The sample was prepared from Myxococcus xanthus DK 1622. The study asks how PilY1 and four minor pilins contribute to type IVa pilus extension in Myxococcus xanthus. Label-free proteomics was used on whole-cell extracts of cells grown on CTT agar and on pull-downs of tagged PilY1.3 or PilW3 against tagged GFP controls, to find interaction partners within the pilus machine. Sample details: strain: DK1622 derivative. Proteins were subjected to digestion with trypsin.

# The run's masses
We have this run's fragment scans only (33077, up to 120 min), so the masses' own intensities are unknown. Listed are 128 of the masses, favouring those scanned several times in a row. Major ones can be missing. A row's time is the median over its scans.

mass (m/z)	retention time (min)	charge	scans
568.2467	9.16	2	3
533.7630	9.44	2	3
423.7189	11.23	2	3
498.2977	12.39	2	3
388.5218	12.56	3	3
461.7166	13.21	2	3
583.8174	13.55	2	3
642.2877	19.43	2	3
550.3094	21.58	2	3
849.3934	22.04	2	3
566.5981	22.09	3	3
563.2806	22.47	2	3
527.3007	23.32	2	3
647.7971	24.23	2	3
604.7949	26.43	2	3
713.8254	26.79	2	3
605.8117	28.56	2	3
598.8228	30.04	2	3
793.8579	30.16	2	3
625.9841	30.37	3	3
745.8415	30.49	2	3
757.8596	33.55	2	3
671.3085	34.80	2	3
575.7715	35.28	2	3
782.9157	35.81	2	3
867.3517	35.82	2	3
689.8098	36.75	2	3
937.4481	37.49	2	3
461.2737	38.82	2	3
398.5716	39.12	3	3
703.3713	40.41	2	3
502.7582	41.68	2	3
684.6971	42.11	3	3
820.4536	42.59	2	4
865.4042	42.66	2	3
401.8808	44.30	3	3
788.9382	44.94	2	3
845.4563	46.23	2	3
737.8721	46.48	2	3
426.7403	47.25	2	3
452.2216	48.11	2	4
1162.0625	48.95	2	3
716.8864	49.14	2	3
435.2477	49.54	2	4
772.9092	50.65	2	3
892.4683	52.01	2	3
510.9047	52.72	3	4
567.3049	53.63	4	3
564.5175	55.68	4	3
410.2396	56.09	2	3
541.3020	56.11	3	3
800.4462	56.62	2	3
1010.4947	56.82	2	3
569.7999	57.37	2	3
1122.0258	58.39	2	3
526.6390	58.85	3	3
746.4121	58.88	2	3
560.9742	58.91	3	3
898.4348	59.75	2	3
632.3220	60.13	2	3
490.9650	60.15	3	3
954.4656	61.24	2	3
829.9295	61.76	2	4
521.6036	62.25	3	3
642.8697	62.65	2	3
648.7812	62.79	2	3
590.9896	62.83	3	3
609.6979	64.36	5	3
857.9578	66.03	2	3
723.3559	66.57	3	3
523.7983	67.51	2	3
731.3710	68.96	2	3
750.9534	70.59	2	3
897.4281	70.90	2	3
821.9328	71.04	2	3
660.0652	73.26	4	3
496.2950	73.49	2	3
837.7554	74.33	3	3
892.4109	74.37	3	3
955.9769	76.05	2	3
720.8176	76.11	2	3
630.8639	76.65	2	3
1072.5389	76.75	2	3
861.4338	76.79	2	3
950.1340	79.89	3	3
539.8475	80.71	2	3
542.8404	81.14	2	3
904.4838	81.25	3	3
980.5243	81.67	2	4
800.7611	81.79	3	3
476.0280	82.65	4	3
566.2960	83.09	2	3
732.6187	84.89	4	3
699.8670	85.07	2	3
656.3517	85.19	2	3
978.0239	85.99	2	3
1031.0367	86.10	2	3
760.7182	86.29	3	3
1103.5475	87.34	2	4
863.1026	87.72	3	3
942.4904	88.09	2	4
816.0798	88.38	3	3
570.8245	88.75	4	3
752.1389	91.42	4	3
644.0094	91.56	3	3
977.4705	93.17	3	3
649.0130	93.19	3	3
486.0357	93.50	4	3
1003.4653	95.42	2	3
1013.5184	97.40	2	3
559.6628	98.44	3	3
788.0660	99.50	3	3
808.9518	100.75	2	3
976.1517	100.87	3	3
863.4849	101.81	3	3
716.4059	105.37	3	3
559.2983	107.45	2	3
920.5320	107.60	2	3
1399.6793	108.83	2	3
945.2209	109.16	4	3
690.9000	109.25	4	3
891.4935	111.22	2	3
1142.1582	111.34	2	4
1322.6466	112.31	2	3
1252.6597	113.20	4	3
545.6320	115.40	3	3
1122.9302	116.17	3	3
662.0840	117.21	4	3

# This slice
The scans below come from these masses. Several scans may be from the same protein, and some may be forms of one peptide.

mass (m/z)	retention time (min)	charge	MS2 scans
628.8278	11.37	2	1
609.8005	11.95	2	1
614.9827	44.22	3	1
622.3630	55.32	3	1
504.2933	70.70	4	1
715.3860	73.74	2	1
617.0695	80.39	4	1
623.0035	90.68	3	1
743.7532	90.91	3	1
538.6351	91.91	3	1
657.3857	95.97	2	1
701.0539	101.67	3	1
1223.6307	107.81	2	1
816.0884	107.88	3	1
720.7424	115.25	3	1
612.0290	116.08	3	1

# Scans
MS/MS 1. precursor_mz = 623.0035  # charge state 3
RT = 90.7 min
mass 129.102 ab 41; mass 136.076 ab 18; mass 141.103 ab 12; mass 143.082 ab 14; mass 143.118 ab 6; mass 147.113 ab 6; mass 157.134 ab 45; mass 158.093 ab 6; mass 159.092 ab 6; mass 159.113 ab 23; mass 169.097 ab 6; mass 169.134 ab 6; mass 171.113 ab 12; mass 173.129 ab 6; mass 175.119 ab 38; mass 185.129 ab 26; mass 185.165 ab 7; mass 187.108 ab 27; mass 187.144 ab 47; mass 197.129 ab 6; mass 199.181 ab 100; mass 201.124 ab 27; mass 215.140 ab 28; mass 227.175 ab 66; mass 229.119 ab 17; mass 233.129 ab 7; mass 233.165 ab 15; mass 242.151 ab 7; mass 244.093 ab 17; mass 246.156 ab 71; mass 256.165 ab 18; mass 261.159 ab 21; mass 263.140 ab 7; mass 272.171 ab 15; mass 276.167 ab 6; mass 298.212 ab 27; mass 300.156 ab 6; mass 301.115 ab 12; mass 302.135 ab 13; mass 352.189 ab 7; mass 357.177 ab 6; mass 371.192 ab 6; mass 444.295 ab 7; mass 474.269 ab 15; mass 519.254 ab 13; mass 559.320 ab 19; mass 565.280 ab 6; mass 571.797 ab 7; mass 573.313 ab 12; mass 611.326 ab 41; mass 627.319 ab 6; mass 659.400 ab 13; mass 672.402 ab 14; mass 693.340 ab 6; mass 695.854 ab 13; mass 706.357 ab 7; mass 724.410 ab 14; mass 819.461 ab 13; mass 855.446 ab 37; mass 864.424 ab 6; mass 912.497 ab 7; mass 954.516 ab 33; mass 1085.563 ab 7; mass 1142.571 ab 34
Peak annotations: 143.082 is int. AA | 157.134 is int. LA-CO | 158.093 is y1-NH3+ | 175.119 is y1+ | 185.129 is int. LA | 199.181 is a2+ | 201.124 is int. LD-CO | 227.175 is b2+ | 229.119 is int. LD | 244.093 is int. DQ | 246.156 is y2+ | 256.165 is int. LAA | 298.212 is b3+ | 300.156 is int. ALD | 301.115 is int. DQG | 357.177 is int. LDQ | 371.192 is int. AALD | 474.269 is y4+ | 571.797 is y10++ | 611.326 is y5+ | 627.319 is y11-NH3++ | 693.340 is y12++ | 724.410 is y6+ | 855.446 is y7+ | 954.516 is y8+ | 1085.563 is y9+ | 1142.571 is y10+
Interpretation: LLAALDQGMVMIHLDAR
Chance of being right: 99%

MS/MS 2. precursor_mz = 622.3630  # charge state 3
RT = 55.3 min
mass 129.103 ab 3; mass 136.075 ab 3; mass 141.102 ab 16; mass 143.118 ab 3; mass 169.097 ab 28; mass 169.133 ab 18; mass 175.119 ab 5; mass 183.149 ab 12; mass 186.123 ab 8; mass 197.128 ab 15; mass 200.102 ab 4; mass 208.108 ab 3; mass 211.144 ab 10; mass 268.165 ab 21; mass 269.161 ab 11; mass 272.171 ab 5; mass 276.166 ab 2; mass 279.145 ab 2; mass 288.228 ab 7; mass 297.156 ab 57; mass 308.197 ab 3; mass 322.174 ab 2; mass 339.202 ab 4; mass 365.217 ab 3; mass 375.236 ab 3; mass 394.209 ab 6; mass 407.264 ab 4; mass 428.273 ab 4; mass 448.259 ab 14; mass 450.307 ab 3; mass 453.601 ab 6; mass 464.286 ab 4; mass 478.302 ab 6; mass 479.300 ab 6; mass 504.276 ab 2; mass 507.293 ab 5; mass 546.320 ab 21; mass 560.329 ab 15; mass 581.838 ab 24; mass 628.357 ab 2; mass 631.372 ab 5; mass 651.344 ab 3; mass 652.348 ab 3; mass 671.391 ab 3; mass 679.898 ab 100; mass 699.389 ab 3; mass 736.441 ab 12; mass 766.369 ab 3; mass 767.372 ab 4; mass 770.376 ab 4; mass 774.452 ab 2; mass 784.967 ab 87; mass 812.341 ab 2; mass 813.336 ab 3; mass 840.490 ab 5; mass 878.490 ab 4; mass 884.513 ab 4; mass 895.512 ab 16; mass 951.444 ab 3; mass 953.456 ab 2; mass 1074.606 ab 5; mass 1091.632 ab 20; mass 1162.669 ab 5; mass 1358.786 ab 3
Peak annotations: 141.102 is a2+ | 169.097 is b2+ | 169.133 is int. PV-CO | 175.119 is y1+ | 183.149 is int. PL-CO | 197.128 is int. PV | 200.102 is int. AQ | 211.144 is int. PL | 268.165 is int. PVA | 269.161 is a3+ | 272.171 is y2+ | 279.145 is b3-H2O+ | 297.156 is b3+ | 308.197 is int. PLP | 339.202 is int. QPL | 365.217 is int. PVAP | 394.209 is b4+ | 407.264 is int. PLPV | 428.273 is y3+ | 448.259 is y8++ | 464.286 is int. PVAPV | 478.302 is int. PLPVA | 479.300 is a5+ | 507.293 is b5+ | 546.320 is y10++ | 581.838 is y11++ | 628.357 is y5+ | 631.372 is y12++ | 671.391 is y13-NH3++ | 679.898 is y13++ | 699.389 is y6+ | 736.441 is y14++ | 774.452 is b8+ | 784.967 is y15++ | 840.490 is y16-NH3++ | 878.490 is y8-NH3+ | 884.513 is y17++ | 895.512 is y8+ | 1074.606 is y10-NH3+ | 1091.632 is y10+ | 1162.669 is y11+ | 1358.786 is y13+
Interpretation: PAQPLPVAPVPVAAERPR
Chance of being right: 99%

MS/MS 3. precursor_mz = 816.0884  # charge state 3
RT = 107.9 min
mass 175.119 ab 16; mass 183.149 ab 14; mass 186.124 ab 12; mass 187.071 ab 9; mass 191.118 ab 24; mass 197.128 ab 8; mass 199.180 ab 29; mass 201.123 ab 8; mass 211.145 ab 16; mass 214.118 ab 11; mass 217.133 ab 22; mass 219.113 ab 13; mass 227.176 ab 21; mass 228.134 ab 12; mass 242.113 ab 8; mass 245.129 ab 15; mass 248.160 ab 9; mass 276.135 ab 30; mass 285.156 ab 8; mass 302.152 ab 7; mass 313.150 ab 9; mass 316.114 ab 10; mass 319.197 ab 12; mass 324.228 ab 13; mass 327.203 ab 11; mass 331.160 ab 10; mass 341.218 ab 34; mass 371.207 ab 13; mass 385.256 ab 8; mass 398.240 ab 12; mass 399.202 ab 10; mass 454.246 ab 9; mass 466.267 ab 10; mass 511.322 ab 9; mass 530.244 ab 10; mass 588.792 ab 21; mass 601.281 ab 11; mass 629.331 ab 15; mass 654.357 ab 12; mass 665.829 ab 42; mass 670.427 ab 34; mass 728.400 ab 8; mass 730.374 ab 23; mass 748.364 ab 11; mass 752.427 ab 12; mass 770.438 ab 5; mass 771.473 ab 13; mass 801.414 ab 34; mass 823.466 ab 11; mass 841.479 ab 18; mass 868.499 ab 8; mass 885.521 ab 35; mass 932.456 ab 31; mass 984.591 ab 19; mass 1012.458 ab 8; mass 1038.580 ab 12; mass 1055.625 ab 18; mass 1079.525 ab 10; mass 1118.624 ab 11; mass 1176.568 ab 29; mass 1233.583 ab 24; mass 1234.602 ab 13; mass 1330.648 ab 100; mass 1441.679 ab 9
Peak annotations: 186.124 is int. NV-CO | 191.118 is int. AF-CO | 199.180 is a2+ | 214.118 is int. NV | 217.133 is int. PF-CO | 219.113 is int. AF | 227.176 is b2+ | 228.134 is int. LN | 245.129 is int. PF | 248.160 is y2+ | 276.135 is int. FQ | 285.156 is int. NVA | 302.152 is int. GPF | 319.197 is y3+ | 327.203 is int. LNV | 331.160 is int. ASTA | 341.218 is b3+ | 398.240 is int. LNVA | 399.202 is int. PGPF | 466.267 is y4+ | 511.322 is b5+ | 530.244 is int. PGPFM | 588.792 is y10++ | 601.281 is int. PGPFMA | 629.331 is y5+ | 665.829 is y12++ | 730.374 is y6+ | 752.427 is b8-H2O+ | 770.438 is b8+ | 801.414 is y7+ | 823.466 is b9-H2O+ | 841.479 is b9+ | 932.456 is y8+ | 1079.525 is y9+ | 1176.568 is y10+ | 1330.648 is y12+ | 1441.679 is y13-NH3+
Interpretation: ILNVASTAAFQPGPFMATYFATK
Chance of being right: 99%

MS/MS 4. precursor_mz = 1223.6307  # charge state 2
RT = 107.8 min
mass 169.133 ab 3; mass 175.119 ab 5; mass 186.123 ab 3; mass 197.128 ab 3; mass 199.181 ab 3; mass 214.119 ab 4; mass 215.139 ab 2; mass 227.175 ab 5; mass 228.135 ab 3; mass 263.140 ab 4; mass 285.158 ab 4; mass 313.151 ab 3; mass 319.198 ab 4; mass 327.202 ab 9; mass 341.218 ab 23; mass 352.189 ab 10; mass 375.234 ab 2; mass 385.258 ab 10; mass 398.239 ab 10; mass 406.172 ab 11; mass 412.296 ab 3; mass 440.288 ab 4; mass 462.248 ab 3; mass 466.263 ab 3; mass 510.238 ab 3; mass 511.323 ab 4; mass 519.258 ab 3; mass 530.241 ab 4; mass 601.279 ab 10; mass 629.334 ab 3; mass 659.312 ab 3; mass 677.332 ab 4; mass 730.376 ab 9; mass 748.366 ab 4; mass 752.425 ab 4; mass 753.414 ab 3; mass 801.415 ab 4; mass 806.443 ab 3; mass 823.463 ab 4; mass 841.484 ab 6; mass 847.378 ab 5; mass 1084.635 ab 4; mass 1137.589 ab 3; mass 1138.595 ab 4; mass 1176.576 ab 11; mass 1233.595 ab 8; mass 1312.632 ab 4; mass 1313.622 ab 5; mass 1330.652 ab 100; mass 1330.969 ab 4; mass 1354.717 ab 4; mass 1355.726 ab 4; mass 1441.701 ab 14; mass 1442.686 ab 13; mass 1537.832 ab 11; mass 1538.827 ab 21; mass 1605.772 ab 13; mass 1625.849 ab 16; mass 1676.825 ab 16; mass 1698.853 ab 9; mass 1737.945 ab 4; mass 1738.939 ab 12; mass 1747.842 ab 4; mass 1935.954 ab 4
Same neutral mass as scan 3, in a different charge state and at about the same time. The peaks in common include that scan's b9+, y3+, y4+, y5+, y6+, y7+, y10+ and y12+.
Peak annotations: 186.123 is int. NV-CO | 199.181 is a2+ | 214.119 is int. NV | 227.175 is b2+ | 228.135 is int. LN | 285.158 is int. NVA | 319.198 is y3+ | 327.202 is int. LNV | 341.218 is b3+ | 398.239 is int. LNVA | 440.288 is b4+ | 466.263 is y4+ | 511.323 is b5+ | 530.241 is int. PGPFM | 601.279 is int. PGPFMA | 629.334 is y5+ | 730.376 is y6+ | 752.425 is b8-H2O+ | 753.414 is b8-NH3+ | 801.415 is y7+ | 823.463 is b9-H2O+ | 841.484 is b9+ | 1176.576 is y10+ | 1233.595 is y11+ | 1312.632 is y12-H2O+ | 1313.622 is y12-NH3+ | 1330.652 is y12+ | 1441.701 is y13-NH3+ | 1605.772 is y14+ | 1676.825 is y15+ | 1698.853 is b17-H2O+ | 1747.842 is y16+ | 1935.954 is y18+
Interpretation: ILNVASTAAFQPGPFMATYFATK
Chance of being right: 99%

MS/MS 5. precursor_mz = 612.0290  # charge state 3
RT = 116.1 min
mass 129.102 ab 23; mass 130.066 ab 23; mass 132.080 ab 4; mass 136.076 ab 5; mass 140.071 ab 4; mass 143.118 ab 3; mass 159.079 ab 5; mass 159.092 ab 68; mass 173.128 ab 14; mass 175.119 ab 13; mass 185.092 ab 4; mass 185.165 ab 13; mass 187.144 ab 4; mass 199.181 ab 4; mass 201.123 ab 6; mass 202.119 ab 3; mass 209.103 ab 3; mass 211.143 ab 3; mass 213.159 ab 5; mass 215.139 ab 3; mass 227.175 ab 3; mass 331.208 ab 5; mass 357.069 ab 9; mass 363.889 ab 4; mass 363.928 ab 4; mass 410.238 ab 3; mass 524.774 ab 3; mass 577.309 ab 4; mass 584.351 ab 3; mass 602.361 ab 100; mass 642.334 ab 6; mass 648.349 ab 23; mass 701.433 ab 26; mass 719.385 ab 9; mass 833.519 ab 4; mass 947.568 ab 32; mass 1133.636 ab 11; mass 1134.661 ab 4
Peak annotations: 159.092 is immonium W | 173.128 is int. LS-CO | 175.119 is y1+ | 185.165 is a2+ | 187.144 is int. TL-CO | 199.181 is int. LL-CO | 201.123 is int. LS | 213.159 is b2+ | 215.139 is int. TL | 227.175 is int. LL | 331.208 is y3+ | 584.351 is y6-H2O+ | 602.361 is y6+ | 701.433 is y7+ | 833.519 is b8+ | 947.568 is b9+ | 1133.636 is b10+
Interpretation: VLSIHGLLNWVGTLGVR
Chance of being right: 90%

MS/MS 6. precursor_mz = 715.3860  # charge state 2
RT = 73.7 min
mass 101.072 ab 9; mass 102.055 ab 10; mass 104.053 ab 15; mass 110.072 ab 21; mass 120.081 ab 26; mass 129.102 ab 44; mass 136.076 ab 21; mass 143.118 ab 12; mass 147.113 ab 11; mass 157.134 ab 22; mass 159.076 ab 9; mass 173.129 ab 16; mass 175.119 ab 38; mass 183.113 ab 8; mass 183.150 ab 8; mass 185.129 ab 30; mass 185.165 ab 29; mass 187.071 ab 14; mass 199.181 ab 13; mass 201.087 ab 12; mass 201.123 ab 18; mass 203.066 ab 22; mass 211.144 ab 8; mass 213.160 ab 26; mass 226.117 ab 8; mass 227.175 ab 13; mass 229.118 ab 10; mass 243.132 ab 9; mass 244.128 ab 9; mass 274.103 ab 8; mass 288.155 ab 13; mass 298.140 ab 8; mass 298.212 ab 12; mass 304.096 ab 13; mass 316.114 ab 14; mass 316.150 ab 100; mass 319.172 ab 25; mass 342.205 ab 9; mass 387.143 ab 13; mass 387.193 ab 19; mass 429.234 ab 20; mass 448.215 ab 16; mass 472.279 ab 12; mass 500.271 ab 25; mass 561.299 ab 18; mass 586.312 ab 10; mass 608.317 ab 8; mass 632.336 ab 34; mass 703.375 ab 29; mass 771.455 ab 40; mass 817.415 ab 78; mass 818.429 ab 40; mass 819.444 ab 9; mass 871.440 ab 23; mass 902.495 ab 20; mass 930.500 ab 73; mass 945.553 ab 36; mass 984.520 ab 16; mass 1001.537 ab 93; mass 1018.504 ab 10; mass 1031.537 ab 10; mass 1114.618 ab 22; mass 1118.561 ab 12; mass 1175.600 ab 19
Peak annotations: 102.055 is immonium E | 157.134 is int. LA-CO | 159.076 is int. EG-CO | 175.119 is y1+ | 185.129 is int. LA | 187.071 is int. EG | 199.181 is int. LL-CO | 201.123 is int. DL-CO | 203.066 is b2+ | 227.175 is int. LL | 229.118 is int. DL | 243.132 is int. LE | 274.103 is int. EGS | 288.155 is a3+ | 298.140 is b3-H2O+ | 298.212 is int. LLA | 316.150 is b3+ | 319.172 is y3+ | 342.205 is int. DLL | 429.234 is b4+ | 448.215 is y4+ | 472.279 is a5+ | 500.271 is b5+ | 561.299 is y5+ | 632.336 is y6+ | 703.375 is y7+ | 817.415 is y8+ | 930.500 is y9+ | 1001.537 is y10+ | 1114.618 is y11+
Interpretation: SDLLALNAALEGSR
Chance of being right: 99%

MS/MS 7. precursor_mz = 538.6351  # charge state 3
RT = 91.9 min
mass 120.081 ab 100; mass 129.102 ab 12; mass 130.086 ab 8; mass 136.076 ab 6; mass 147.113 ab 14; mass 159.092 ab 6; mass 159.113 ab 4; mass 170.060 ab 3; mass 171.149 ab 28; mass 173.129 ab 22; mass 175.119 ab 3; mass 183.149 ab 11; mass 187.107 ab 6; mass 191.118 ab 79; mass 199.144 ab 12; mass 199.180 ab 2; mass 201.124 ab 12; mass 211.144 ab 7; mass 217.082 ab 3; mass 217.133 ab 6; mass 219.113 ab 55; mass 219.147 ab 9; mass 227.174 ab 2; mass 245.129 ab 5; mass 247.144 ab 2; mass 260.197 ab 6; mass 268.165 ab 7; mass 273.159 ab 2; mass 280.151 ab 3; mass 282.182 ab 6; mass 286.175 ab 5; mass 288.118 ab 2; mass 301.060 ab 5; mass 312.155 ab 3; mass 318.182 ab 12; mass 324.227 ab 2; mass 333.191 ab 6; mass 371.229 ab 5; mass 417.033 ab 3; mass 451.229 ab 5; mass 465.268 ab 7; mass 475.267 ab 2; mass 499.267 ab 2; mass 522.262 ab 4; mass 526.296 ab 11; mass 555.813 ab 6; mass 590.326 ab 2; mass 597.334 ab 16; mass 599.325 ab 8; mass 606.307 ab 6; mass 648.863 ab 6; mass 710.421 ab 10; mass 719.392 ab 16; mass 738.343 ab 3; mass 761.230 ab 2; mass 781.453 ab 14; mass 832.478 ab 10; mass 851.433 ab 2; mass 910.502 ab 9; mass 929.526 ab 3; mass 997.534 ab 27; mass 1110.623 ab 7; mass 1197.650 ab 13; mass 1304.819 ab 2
Peak annotations: 120.081 is immonium F | 129.102 is y1-H2O+ | 130.086 is y1-NH3+ | 147.113 is y1+ | 159.113 is int. VS-CO | 171.149 is int. VV-CO | 173.129 is int. SL-CO | 187.107 is int. VS | 191.118 is a2+ | 199.144 is int. VV | 201.124 is int. SL | 217.082 is int. SE | 219.113 is b2+ | 247.144 is int. FV | 260.197 is y2+ | 268.165 is int. VVS-H2O | 286.175 is int. VVS | 288.118 is int. SEA | 318.182 is b3+ | 371.229 is y3-H2O+ | 451.229 is int. LAHE | 499.267 is y9++ | 526.296 is y4+ | 555.813 is y10++ | 590.326 is y11-H2O++ | 597.334 is y5+ | 599.325 is y11++ | 648.863 is y12++ | 710.421 is y6+ | 781.453 is y7+ | 910.502 is y8+ | 997.534 is y9+ | 1110.623 is y10+ | 1197.650 is y11+
Interpretation: AFVVSLSEALAHELK
Chance of being right: 99%

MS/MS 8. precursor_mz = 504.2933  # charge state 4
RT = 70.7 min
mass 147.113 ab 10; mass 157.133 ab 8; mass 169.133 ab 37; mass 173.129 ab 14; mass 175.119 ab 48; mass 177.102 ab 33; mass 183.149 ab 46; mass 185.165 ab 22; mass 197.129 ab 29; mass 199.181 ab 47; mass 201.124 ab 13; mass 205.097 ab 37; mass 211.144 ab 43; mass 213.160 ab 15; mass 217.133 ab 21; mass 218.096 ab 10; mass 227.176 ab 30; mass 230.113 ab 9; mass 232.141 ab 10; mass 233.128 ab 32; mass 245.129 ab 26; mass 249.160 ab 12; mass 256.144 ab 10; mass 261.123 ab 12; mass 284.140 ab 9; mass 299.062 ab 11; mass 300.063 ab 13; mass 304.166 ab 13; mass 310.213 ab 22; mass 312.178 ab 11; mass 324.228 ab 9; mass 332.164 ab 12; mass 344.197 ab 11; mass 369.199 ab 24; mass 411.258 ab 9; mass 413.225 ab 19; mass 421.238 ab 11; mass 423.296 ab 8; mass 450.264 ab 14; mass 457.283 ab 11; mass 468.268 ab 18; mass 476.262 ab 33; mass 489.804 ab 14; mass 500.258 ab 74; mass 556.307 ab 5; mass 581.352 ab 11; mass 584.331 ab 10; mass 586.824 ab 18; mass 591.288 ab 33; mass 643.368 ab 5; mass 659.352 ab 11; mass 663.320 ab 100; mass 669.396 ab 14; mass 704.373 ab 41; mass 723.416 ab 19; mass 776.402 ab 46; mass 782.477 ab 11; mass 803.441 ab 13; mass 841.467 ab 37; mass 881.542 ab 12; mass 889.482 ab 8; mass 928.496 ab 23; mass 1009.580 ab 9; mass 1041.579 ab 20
Peak annotations: 175.119 is y1+ | 217.133 is a2+ | 245.129 is b2+ | 310.213 is int. PVL | 312.178 is y2+ | 332.164 is y5++ | 344.197 is b3+ | 413.225 is y3+ | 423.296 is int. PVLI | 457.283 is b4+ | 500.258 is y4+ | 663.320 is y5+ | 776.402 is y6+ | 889.482 is y7+
Interpretation: FPVLIKPTTQILYSTHR
Chance of being right: 99%
Likely co-fragmented peptide: YPPLLSPYLVHGR, 3+, precursor 504.62. Ions: 232.141 is y2+ | 261.123 is b2+ | 369.199 is y3+ | 468.268 is y4+ | 581.352 is y5+ | 841.467 is y7+ | 928.496 is y8+ | 1041.579 is y9+

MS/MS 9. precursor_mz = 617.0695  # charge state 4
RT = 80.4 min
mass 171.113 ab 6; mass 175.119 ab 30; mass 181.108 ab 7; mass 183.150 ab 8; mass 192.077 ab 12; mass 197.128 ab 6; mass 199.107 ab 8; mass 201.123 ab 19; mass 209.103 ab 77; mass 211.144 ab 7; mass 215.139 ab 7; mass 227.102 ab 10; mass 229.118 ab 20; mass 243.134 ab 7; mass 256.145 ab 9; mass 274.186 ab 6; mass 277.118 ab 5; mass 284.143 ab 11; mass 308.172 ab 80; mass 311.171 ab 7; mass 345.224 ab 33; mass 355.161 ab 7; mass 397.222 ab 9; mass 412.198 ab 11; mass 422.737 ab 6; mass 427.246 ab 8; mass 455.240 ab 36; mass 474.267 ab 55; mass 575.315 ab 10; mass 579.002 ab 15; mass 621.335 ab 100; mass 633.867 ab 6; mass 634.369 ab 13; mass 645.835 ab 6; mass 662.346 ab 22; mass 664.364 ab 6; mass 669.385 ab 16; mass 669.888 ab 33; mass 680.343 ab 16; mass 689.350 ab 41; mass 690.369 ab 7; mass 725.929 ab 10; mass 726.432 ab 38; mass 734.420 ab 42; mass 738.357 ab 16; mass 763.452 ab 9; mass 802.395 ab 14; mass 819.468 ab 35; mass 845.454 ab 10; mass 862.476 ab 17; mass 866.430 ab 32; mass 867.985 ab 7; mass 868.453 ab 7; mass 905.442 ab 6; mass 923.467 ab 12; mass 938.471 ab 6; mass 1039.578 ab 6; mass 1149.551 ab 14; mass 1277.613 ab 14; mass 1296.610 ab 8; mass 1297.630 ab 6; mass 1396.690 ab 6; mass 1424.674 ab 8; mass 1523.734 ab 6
Peak annotations: 171.113 is int. LG | 175.119 is y1+ | 181.108 is a2+ | 199.107 is int. PE-CO | 201.123 is int. DL-CO | 209.103 is b2+ | 227.102 is int. PE | 229.118 is int. DL | 274.186 is y2+ | 277.118 is int. FE | 308.172 is b3+ | 311.171 is y5++ | 345.224 is y3+ | 355.161 is int. PEQ | 422.737 is y7-H2O++ | 427.246 is a4+ | 455.240 is b4+ | 474.267 is y4+ | 621.335 is y5+ | 645.835 is b12++ | 680.343 is b13-H2O++ | 689.350 is b13++ | 734.420 is y6+ | 738.357 is b7+ | 802.395 is b15++ | 845.454 is y7-NH3+ | 862.476 is y7+ | 866.430 is b16++
Interpretation: AHVFPADLGRPESPEQLFEAVR
Chance of being right: 99%

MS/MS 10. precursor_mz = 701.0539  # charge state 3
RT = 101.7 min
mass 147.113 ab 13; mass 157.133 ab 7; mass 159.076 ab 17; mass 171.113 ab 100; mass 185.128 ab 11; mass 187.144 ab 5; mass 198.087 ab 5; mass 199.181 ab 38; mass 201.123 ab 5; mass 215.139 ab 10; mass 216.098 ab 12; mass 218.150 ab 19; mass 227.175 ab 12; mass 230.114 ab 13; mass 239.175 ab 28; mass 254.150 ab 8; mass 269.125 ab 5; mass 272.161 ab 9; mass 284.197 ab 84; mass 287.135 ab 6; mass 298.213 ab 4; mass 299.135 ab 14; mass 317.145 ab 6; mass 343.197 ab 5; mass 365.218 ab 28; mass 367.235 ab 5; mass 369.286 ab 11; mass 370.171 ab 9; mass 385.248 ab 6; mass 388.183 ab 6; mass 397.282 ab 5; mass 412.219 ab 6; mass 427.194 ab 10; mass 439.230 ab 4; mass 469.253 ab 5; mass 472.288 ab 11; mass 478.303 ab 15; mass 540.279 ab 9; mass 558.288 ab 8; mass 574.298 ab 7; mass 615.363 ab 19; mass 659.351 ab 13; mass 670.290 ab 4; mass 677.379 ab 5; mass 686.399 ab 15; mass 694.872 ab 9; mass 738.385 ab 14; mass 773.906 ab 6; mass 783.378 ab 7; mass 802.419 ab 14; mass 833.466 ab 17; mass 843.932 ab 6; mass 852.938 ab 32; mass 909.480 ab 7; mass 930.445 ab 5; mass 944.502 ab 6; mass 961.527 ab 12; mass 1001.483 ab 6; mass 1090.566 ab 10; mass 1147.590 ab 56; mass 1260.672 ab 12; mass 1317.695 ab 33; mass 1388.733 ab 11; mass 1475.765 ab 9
Peak annotations: 147.113 is y1+ | 157.133 is int. AL-CO | 159.076 is int. TG | 171.113 is b2+ | 185.128 is int. AL | 187.144 is int. IT-CO | 198.087 is int. GAS-H2O | 199.181 is int. LI-CO | 201.123 is y2-NH3+ | 215.139 is int. IT | 216.098 is int. GAS | 218.150 is y2+ | 227.175 is int. LI | 230.114 is int. TGA | 254.150 is int. ITG-H2O | 272.161 is int. ITG | 284.197 is b3+ | 287.135 is int. GASA | 298.213 is int. ALI | 317.145 is int. TGAS | 343.197 is int. ITGA | 365.218 is y3+ | 369.286 is a4+ | 397.282 is b4+ | 469.253 is int. FAHL | 478.303 is y4+ | 574.298 is y10++ | 615.363 is y5+ | 659.351 is y12++ | 686.399 is y6+ | 694.872 is y13++ | 738.385 is y14++ | 773.906 is y15++ | 802.419 is y16++ | 833.466 is y7+ | 843.932 is y17-H2O++ | 852.938 is y17++ | 909.480 is y18++ | 944.502 is y8-NH3+ | 961.527 is y8+ | 1090.566 is y9+ | 1147.590 is y10+ | 1260.672 is y11+ | 1317.695 is y12+ | 1388.733 is y13+ | 1475.765 is y14+
Interpretation: VALITGASAGLGEQFAHLFAK
Chance of being right: 99%

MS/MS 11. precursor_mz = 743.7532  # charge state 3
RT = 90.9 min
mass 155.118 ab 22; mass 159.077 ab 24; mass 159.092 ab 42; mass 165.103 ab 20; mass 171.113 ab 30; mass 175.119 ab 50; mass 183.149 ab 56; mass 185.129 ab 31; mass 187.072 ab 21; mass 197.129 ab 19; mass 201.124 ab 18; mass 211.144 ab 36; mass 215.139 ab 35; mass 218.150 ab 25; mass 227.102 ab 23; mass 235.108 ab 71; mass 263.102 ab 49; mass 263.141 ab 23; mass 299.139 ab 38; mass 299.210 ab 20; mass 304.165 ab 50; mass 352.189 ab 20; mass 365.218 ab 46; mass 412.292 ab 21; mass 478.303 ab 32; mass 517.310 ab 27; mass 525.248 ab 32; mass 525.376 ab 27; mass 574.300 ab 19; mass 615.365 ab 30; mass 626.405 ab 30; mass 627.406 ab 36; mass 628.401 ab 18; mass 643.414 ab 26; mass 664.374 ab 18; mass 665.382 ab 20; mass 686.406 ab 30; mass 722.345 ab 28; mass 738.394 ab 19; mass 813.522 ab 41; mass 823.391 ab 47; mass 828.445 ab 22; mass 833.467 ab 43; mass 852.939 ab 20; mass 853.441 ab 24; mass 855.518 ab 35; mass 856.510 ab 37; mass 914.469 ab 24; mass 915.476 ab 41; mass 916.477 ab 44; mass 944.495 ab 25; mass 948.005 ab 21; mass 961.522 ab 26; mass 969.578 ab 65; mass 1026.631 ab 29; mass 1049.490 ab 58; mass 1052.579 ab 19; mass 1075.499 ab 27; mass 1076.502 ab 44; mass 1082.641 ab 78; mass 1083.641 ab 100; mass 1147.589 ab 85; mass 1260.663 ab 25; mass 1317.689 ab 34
Relative to scan 10, this peptide measures about 128.10 Da heavier. The peaks in common include scan 10's y7+, y8+, y10+, y10++, y11+, y12+, y14++ and y17++. Shifted by that mass: that scan's b2+ to 299.210 (b3+ here), b3+ to 412.292 (b4+ here), b4+ to 525.376 (b5+ here).
Peak annotations: 201.124 is y2-NH3+ | 211.144 is b2-NH3+ | 218.150 is y2+ | 299.210 is b3+ | 365.218 is y3+ | 412.292 is b4+ | 478.303 is y4+ | 525.376 is b5+ | 574.300 is y10++ | 615.365 is y5+ | 686.406 is y6+ | 738.394 is y14++ | 833.467 is y7+ | 852.939 is y17++ | 853.441 is y17++ isotope | 944.495 is y8-NH3+ | 961.522 is y8+ | 969.578 is b11+ | 1082.641 is b12+ | 1083.641 is b12+ isotope | 1147.589 is y10+ | 1260.663 is y11+ | 1317.689 is y12+
Interpretation: KVALITGASAGLGEQFAHLFAK
Chance of being right: 99%

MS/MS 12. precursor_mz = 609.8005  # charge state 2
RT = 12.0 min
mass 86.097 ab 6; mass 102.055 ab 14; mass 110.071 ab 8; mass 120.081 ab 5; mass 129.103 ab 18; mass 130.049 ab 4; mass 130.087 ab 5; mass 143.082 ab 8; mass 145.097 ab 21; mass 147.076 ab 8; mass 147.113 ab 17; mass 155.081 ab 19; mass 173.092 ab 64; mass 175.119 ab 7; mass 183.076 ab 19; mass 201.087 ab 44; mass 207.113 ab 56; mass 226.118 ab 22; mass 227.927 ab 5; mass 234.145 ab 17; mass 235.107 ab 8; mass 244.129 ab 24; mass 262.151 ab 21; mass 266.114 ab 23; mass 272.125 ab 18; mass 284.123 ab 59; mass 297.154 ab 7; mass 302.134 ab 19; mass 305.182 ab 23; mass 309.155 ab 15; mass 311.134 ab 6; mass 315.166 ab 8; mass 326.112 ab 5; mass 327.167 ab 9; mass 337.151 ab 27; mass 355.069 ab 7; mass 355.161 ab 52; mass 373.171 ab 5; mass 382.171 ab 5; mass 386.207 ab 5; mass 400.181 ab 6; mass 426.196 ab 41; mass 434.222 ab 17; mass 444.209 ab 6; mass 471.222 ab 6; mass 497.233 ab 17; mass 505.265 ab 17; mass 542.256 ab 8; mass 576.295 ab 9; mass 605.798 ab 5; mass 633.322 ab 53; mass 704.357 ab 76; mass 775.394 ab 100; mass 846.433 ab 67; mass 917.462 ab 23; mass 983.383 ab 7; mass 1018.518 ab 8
Peak annotations: 102.055 is a1+ | 129.103 is y1-H2O+ | 130.087 is y1-NH3+ | 143.082 is int. AA | 147.113 is y1+ | 173.092 is a2+ | 183.076 is b2-H2O+ | 201.087 is b2+ | 226.118 is int. ATA-H2O | 234.145 is y2+ | 244.129 is int. ATA | 272.125 is int. AAE | 284.123 is b3-H2O+ | 302.134 is b3+ | 305.182 is y3+ | 315.166 is int. ATAA | 355.161 is b4-H2O+ | 373.171 is b4+ | 426.196 is b5-H2O+ | 434.222 is y4+ | 444.209 is b5+ | 497.233 is b6-H2O+ | 505.265 is y5+ | 576.295 is y6+ | 633.322 is y7+ | 704.357 is y8+ | 775.394 is y9+ | 846.433 is y10+ | 917.462 is y11+ | 1018.518 is y12+
Interpretation: EATAAAAGAAEASK
Chance of being right: 99%

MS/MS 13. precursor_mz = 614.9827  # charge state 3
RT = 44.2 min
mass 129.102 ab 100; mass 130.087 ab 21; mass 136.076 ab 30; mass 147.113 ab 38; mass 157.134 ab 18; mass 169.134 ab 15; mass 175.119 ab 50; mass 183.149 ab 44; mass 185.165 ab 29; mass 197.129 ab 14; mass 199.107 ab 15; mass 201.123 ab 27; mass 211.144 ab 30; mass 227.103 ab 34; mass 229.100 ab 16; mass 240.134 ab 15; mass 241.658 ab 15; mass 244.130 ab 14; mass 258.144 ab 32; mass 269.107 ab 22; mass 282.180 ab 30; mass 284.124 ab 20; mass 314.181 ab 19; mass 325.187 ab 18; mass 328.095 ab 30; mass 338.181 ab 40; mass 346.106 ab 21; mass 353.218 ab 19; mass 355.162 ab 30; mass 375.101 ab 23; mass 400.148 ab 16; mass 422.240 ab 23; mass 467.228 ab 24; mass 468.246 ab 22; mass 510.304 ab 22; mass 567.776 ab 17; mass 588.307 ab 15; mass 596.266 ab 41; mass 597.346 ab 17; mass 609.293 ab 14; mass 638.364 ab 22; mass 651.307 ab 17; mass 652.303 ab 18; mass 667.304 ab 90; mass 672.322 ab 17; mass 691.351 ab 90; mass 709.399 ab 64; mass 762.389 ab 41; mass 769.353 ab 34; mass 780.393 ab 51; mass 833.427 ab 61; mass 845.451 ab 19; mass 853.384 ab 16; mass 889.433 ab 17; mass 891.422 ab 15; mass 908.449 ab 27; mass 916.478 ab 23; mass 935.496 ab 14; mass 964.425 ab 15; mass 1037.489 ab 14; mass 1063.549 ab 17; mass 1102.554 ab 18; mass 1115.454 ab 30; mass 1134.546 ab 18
Peak annotations: 136.076 is immonium Y | 175.119 is y1+ | 314.181 is b3+ | 325.187 is int. QPV | 338.181 is y2+ | 355.162 is int. PEQ | 467.228 is y3+ | 468.246 is b9++ | 510.304 is b5+ | 567.776 is y9++ | 596.266 is y4+ | 638.364 is b6+ | 667.304 is y5+ | 709.399 is b7+ | 762.389 is y6-H2O+ | 780.393 is y6+ | 891.422 is y7-NH3+ | 908.449 is y7+ | 935.496 is b9+ | 1037.489 is y8+ | 1063.549 is b10+ | 1134.546 is y9+
Interpretation: KGQPVQAPEQLAEEYR
Chance of being right: 99%

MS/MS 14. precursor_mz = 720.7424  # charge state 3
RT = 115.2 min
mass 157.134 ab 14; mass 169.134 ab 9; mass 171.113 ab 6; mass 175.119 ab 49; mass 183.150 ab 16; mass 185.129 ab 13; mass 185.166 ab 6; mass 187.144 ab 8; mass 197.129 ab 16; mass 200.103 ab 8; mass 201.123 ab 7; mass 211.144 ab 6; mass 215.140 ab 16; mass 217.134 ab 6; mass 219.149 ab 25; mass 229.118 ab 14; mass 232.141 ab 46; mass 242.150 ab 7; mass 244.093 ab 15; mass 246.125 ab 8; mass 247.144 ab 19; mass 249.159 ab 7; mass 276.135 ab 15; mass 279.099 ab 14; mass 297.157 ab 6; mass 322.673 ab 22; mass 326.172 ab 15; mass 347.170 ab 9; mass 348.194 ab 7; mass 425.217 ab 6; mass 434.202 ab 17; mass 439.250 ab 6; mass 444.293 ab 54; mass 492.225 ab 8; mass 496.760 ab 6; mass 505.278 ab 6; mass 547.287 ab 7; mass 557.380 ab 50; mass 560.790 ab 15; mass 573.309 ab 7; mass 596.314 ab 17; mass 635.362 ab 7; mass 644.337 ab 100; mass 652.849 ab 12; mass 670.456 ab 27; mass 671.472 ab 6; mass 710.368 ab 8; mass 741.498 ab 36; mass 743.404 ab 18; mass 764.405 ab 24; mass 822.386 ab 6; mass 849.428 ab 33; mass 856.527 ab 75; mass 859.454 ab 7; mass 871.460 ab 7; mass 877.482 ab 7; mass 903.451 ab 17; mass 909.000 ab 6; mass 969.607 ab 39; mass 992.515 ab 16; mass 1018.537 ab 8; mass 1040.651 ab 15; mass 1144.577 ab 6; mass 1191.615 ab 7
Peak annotations: 157.134 is int. AL-CO | 171.113 is int. VA | 175.119 is y1+ | 185.129 is int. AL | 200.103 is int. AQ | 201.123 is int. ID-CO | 229.118 is int. ID | 242.150 is int. VAA | 244.093 is int. DQ | 439.250 is b8++ | 444.293 is y4+ | 496.760 is b9++ | 557.380 is y5+ | 560.790 is b10++ | 596.314 is b11++ | 635.362 is b6+ | 644.337 is b12-NH3++ | 652.849 is b12++ | 670.456 is y6+ | 710.368 is b13++ | 741.498 is y7+ | 764.405 is b7+ | 856.527 is y8+ | 877.482 is b8+ | 969.607 is y9+ | 992.515 is b9+ | 1040.651 is y10+ | 1191.615 is b11+
Interpretation: KHVAAQEIDQALDALIGLVR
Chance of being right: 99%

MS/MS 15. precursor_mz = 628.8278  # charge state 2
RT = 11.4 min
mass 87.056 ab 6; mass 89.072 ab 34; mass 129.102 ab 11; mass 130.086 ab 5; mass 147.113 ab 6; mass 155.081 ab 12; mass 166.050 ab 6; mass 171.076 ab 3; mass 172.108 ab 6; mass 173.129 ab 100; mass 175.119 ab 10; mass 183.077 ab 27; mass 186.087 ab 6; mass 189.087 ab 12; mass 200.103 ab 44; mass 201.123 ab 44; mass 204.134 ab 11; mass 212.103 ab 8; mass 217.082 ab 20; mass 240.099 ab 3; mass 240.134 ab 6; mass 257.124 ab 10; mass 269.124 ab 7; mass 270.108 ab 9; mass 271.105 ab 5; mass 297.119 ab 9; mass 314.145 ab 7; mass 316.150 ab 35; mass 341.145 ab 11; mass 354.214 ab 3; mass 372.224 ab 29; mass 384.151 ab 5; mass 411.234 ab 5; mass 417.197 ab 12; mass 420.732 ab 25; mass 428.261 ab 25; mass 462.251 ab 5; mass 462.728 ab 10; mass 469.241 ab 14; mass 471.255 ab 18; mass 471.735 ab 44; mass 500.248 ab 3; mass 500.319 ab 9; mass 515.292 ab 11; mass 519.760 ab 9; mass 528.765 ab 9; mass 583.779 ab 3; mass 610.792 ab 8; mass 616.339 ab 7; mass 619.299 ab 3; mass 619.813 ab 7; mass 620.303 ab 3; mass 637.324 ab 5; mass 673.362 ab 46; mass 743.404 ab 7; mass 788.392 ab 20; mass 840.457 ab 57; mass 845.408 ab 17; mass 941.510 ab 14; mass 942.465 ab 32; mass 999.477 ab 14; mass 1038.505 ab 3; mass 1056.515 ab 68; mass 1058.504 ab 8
Peak annotations: 87.056 is immonium N | 129.102 is y1-H2O+ | 130.086 is y1-NH3+ | 147.113 is y1+ | 173.129 is a2+ | 189.087 is int. DT-CO | 201.123 is b2+ | 204.134 is y2+ | 212.103 is int. PN | 217.082 is int. DT | 316.150 is b3+ | 341.145 is int. PNE | 354.214 is y4-H2O+ | 372.224 is y4+ | 417.197 is b4+ | 420.732 is y8++ | 462.251 is y9-H2O++ | 469.241 is int. PNEK | 471.255 is y9++ | 500.319 is y5+ | 519.760 is y10-H2O++ | 528.765 is y10++ | 743.404 is y7+ | 840.457 is y8+ | 941.510 is y9+
Interpretation: SLDTPNEKPAGK
Chance of being right: 99%

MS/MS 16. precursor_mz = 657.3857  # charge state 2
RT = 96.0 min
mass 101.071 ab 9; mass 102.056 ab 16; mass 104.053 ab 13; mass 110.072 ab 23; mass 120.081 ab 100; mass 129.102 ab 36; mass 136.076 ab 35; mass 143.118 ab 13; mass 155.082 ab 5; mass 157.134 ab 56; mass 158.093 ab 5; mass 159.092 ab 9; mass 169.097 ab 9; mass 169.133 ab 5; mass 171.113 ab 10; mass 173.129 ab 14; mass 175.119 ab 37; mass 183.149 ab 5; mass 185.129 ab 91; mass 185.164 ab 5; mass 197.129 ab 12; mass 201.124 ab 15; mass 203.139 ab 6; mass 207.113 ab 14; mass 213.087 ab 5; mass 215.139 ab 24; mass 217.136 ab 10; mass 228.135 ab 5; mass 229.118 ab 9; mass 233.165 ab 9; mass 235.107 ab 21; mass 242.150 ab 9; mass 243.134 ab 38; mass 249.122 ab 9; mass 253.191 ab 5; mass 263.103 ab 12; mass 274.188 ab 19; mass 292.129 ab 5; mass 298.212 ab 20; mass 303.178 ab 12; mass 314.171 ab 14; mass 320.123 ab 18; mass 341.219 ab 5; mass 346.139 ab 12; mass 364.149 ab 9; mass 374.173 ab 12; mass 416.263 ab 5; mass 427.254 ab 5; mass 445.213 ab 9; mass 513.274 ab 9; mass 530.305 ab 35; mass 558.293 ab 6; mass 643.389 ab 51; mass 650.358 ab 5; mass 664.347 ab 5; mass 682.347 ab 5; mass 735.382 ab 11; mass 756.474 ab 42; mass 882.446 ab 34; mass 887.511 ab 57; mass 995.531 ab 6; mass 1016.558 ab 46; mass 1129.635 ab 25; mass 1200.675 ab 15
Peak annotations: 101.071 is immonium Q | 102.056 is immonium E | 104.053 is immonium M | 157.134 is a2+ | 158.093 is y1-NH3+ | 175.119 is y1+ | 185.129 is b2+ | 215.139 is int. LE-CO | 228.135 is int. LN | 242.150 is int. LQ | 243.134 is int. LE | 298.212 is b3+ | 303.178 is y2+ | 314.171 is int. ALE | 341.219 is int. LLN | 374.173 is int. LEM | 416.263 is y3+ | 427.254 is b4+ | 445.213 is int. ALEM | 513.274 is y4-NH3+ | 530.305 is y4+ | 558.293 is b5+ | 643.389 is y5+ | 756.474 is y6+ | 887.511 is y7+ | 1016.558 is y8+ | 1129.635 is y9+ | 1200.675 is y10+
Interpretation: IALEMLLNLQR
Chance of being right: 99%

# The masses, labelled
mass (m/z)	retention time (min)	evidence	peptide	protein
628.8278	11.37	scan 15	SLDTPNEKPAGK	frzCD
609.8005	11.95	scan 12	EATAAAAGAAEASK	frzCD
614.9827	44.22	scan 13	KGQPVQAPEQLAEEYR	Conserved domain protein (Q1D9U6)
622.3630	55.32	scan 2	PAQPLPVAPVPVAAERPR	Stringent starvation protein B (Q1DAN6)
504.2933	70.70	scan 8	FPVLIKPTTQILYSTHR	Conserved domain protein (Q1D9U6)
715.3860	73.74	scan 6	SDLLALNAALEGSR	frzCD
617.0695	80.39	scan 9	AHVFPADLGRPESPEQLFEAVR	Oxidoreductase, short chain dehydrogenase/reductase family (Q1DDT9)
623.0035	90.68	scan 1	LLAALDQGMVMIHLDAR	Stringent starvation protein B (Q1DAN6)
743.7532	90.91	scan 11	KVALITGASAGLGEQFAHLFAK	Oxidoreductase, short chain dehydrogenase/reductase family (Q1DDT9)
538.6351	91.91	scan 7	AFVVSLSEALAHELK	Oxidoreductase, short chain dehydrogenase/reductase family (Q1DDT9)
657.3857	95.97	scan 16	IALEMLLNLQR	Conserved domain protein (Q1D9U6)
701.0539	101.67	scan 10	VALITGASAGLGEQFAHLFAK	Oxidoreductase, short chain dehydrogenase/reductase family (Q1DDT9)
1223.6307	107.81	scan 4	ILNVASTAAFQPGPFMATYFATK	Oxidoreductase, short chain dehydrogenase/reductase family (Q1DDT9)
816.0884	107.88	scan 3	ILNVASTAAFQPGPFMATYFATK	Oxidoreductase, short chain dehydrogenase/reductase family (Q1DDT9)
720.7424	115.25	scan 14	KHVAAQEIDQALDALIGLVR	frzCD
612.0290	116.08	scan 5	VLSIHGLLNWVGTLGVR	Oxidoreductase, short chain dehydrogenase/reductase family (Q1DDT9)

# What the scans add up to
- Scans 1 and 2: 2 peptides of Stringent starvation protein B (MXAN_2058, Q1DAN6). These scans cover residues 13-29 and 116-133 of its 172 residues.
- Scans 3, 4, 5, 7, 9, 10 and 11: 6 peptides of Oxidoreductase, short chain dehydrogenase/reductase family (MXAN_0923, Q1DDT9). These scans cover residues 4-25, 55-76, 135-172 and 226-242 of its 260 residues.
- Scans 6, 12, 14 and 15: 4 peptides of Frizzy aggregation protein FrzCD (frzCD, P43500). These scans cover residues 2-13, 85-104, 260-273 and 311-324 of its 417 residues.
- Scans 8, 13 and 16: 3 peptides of Conserved domain protein (MXAN_2357, Q1D9U6). These scans cover residues 162-194 and 359-369 of its 432 residues.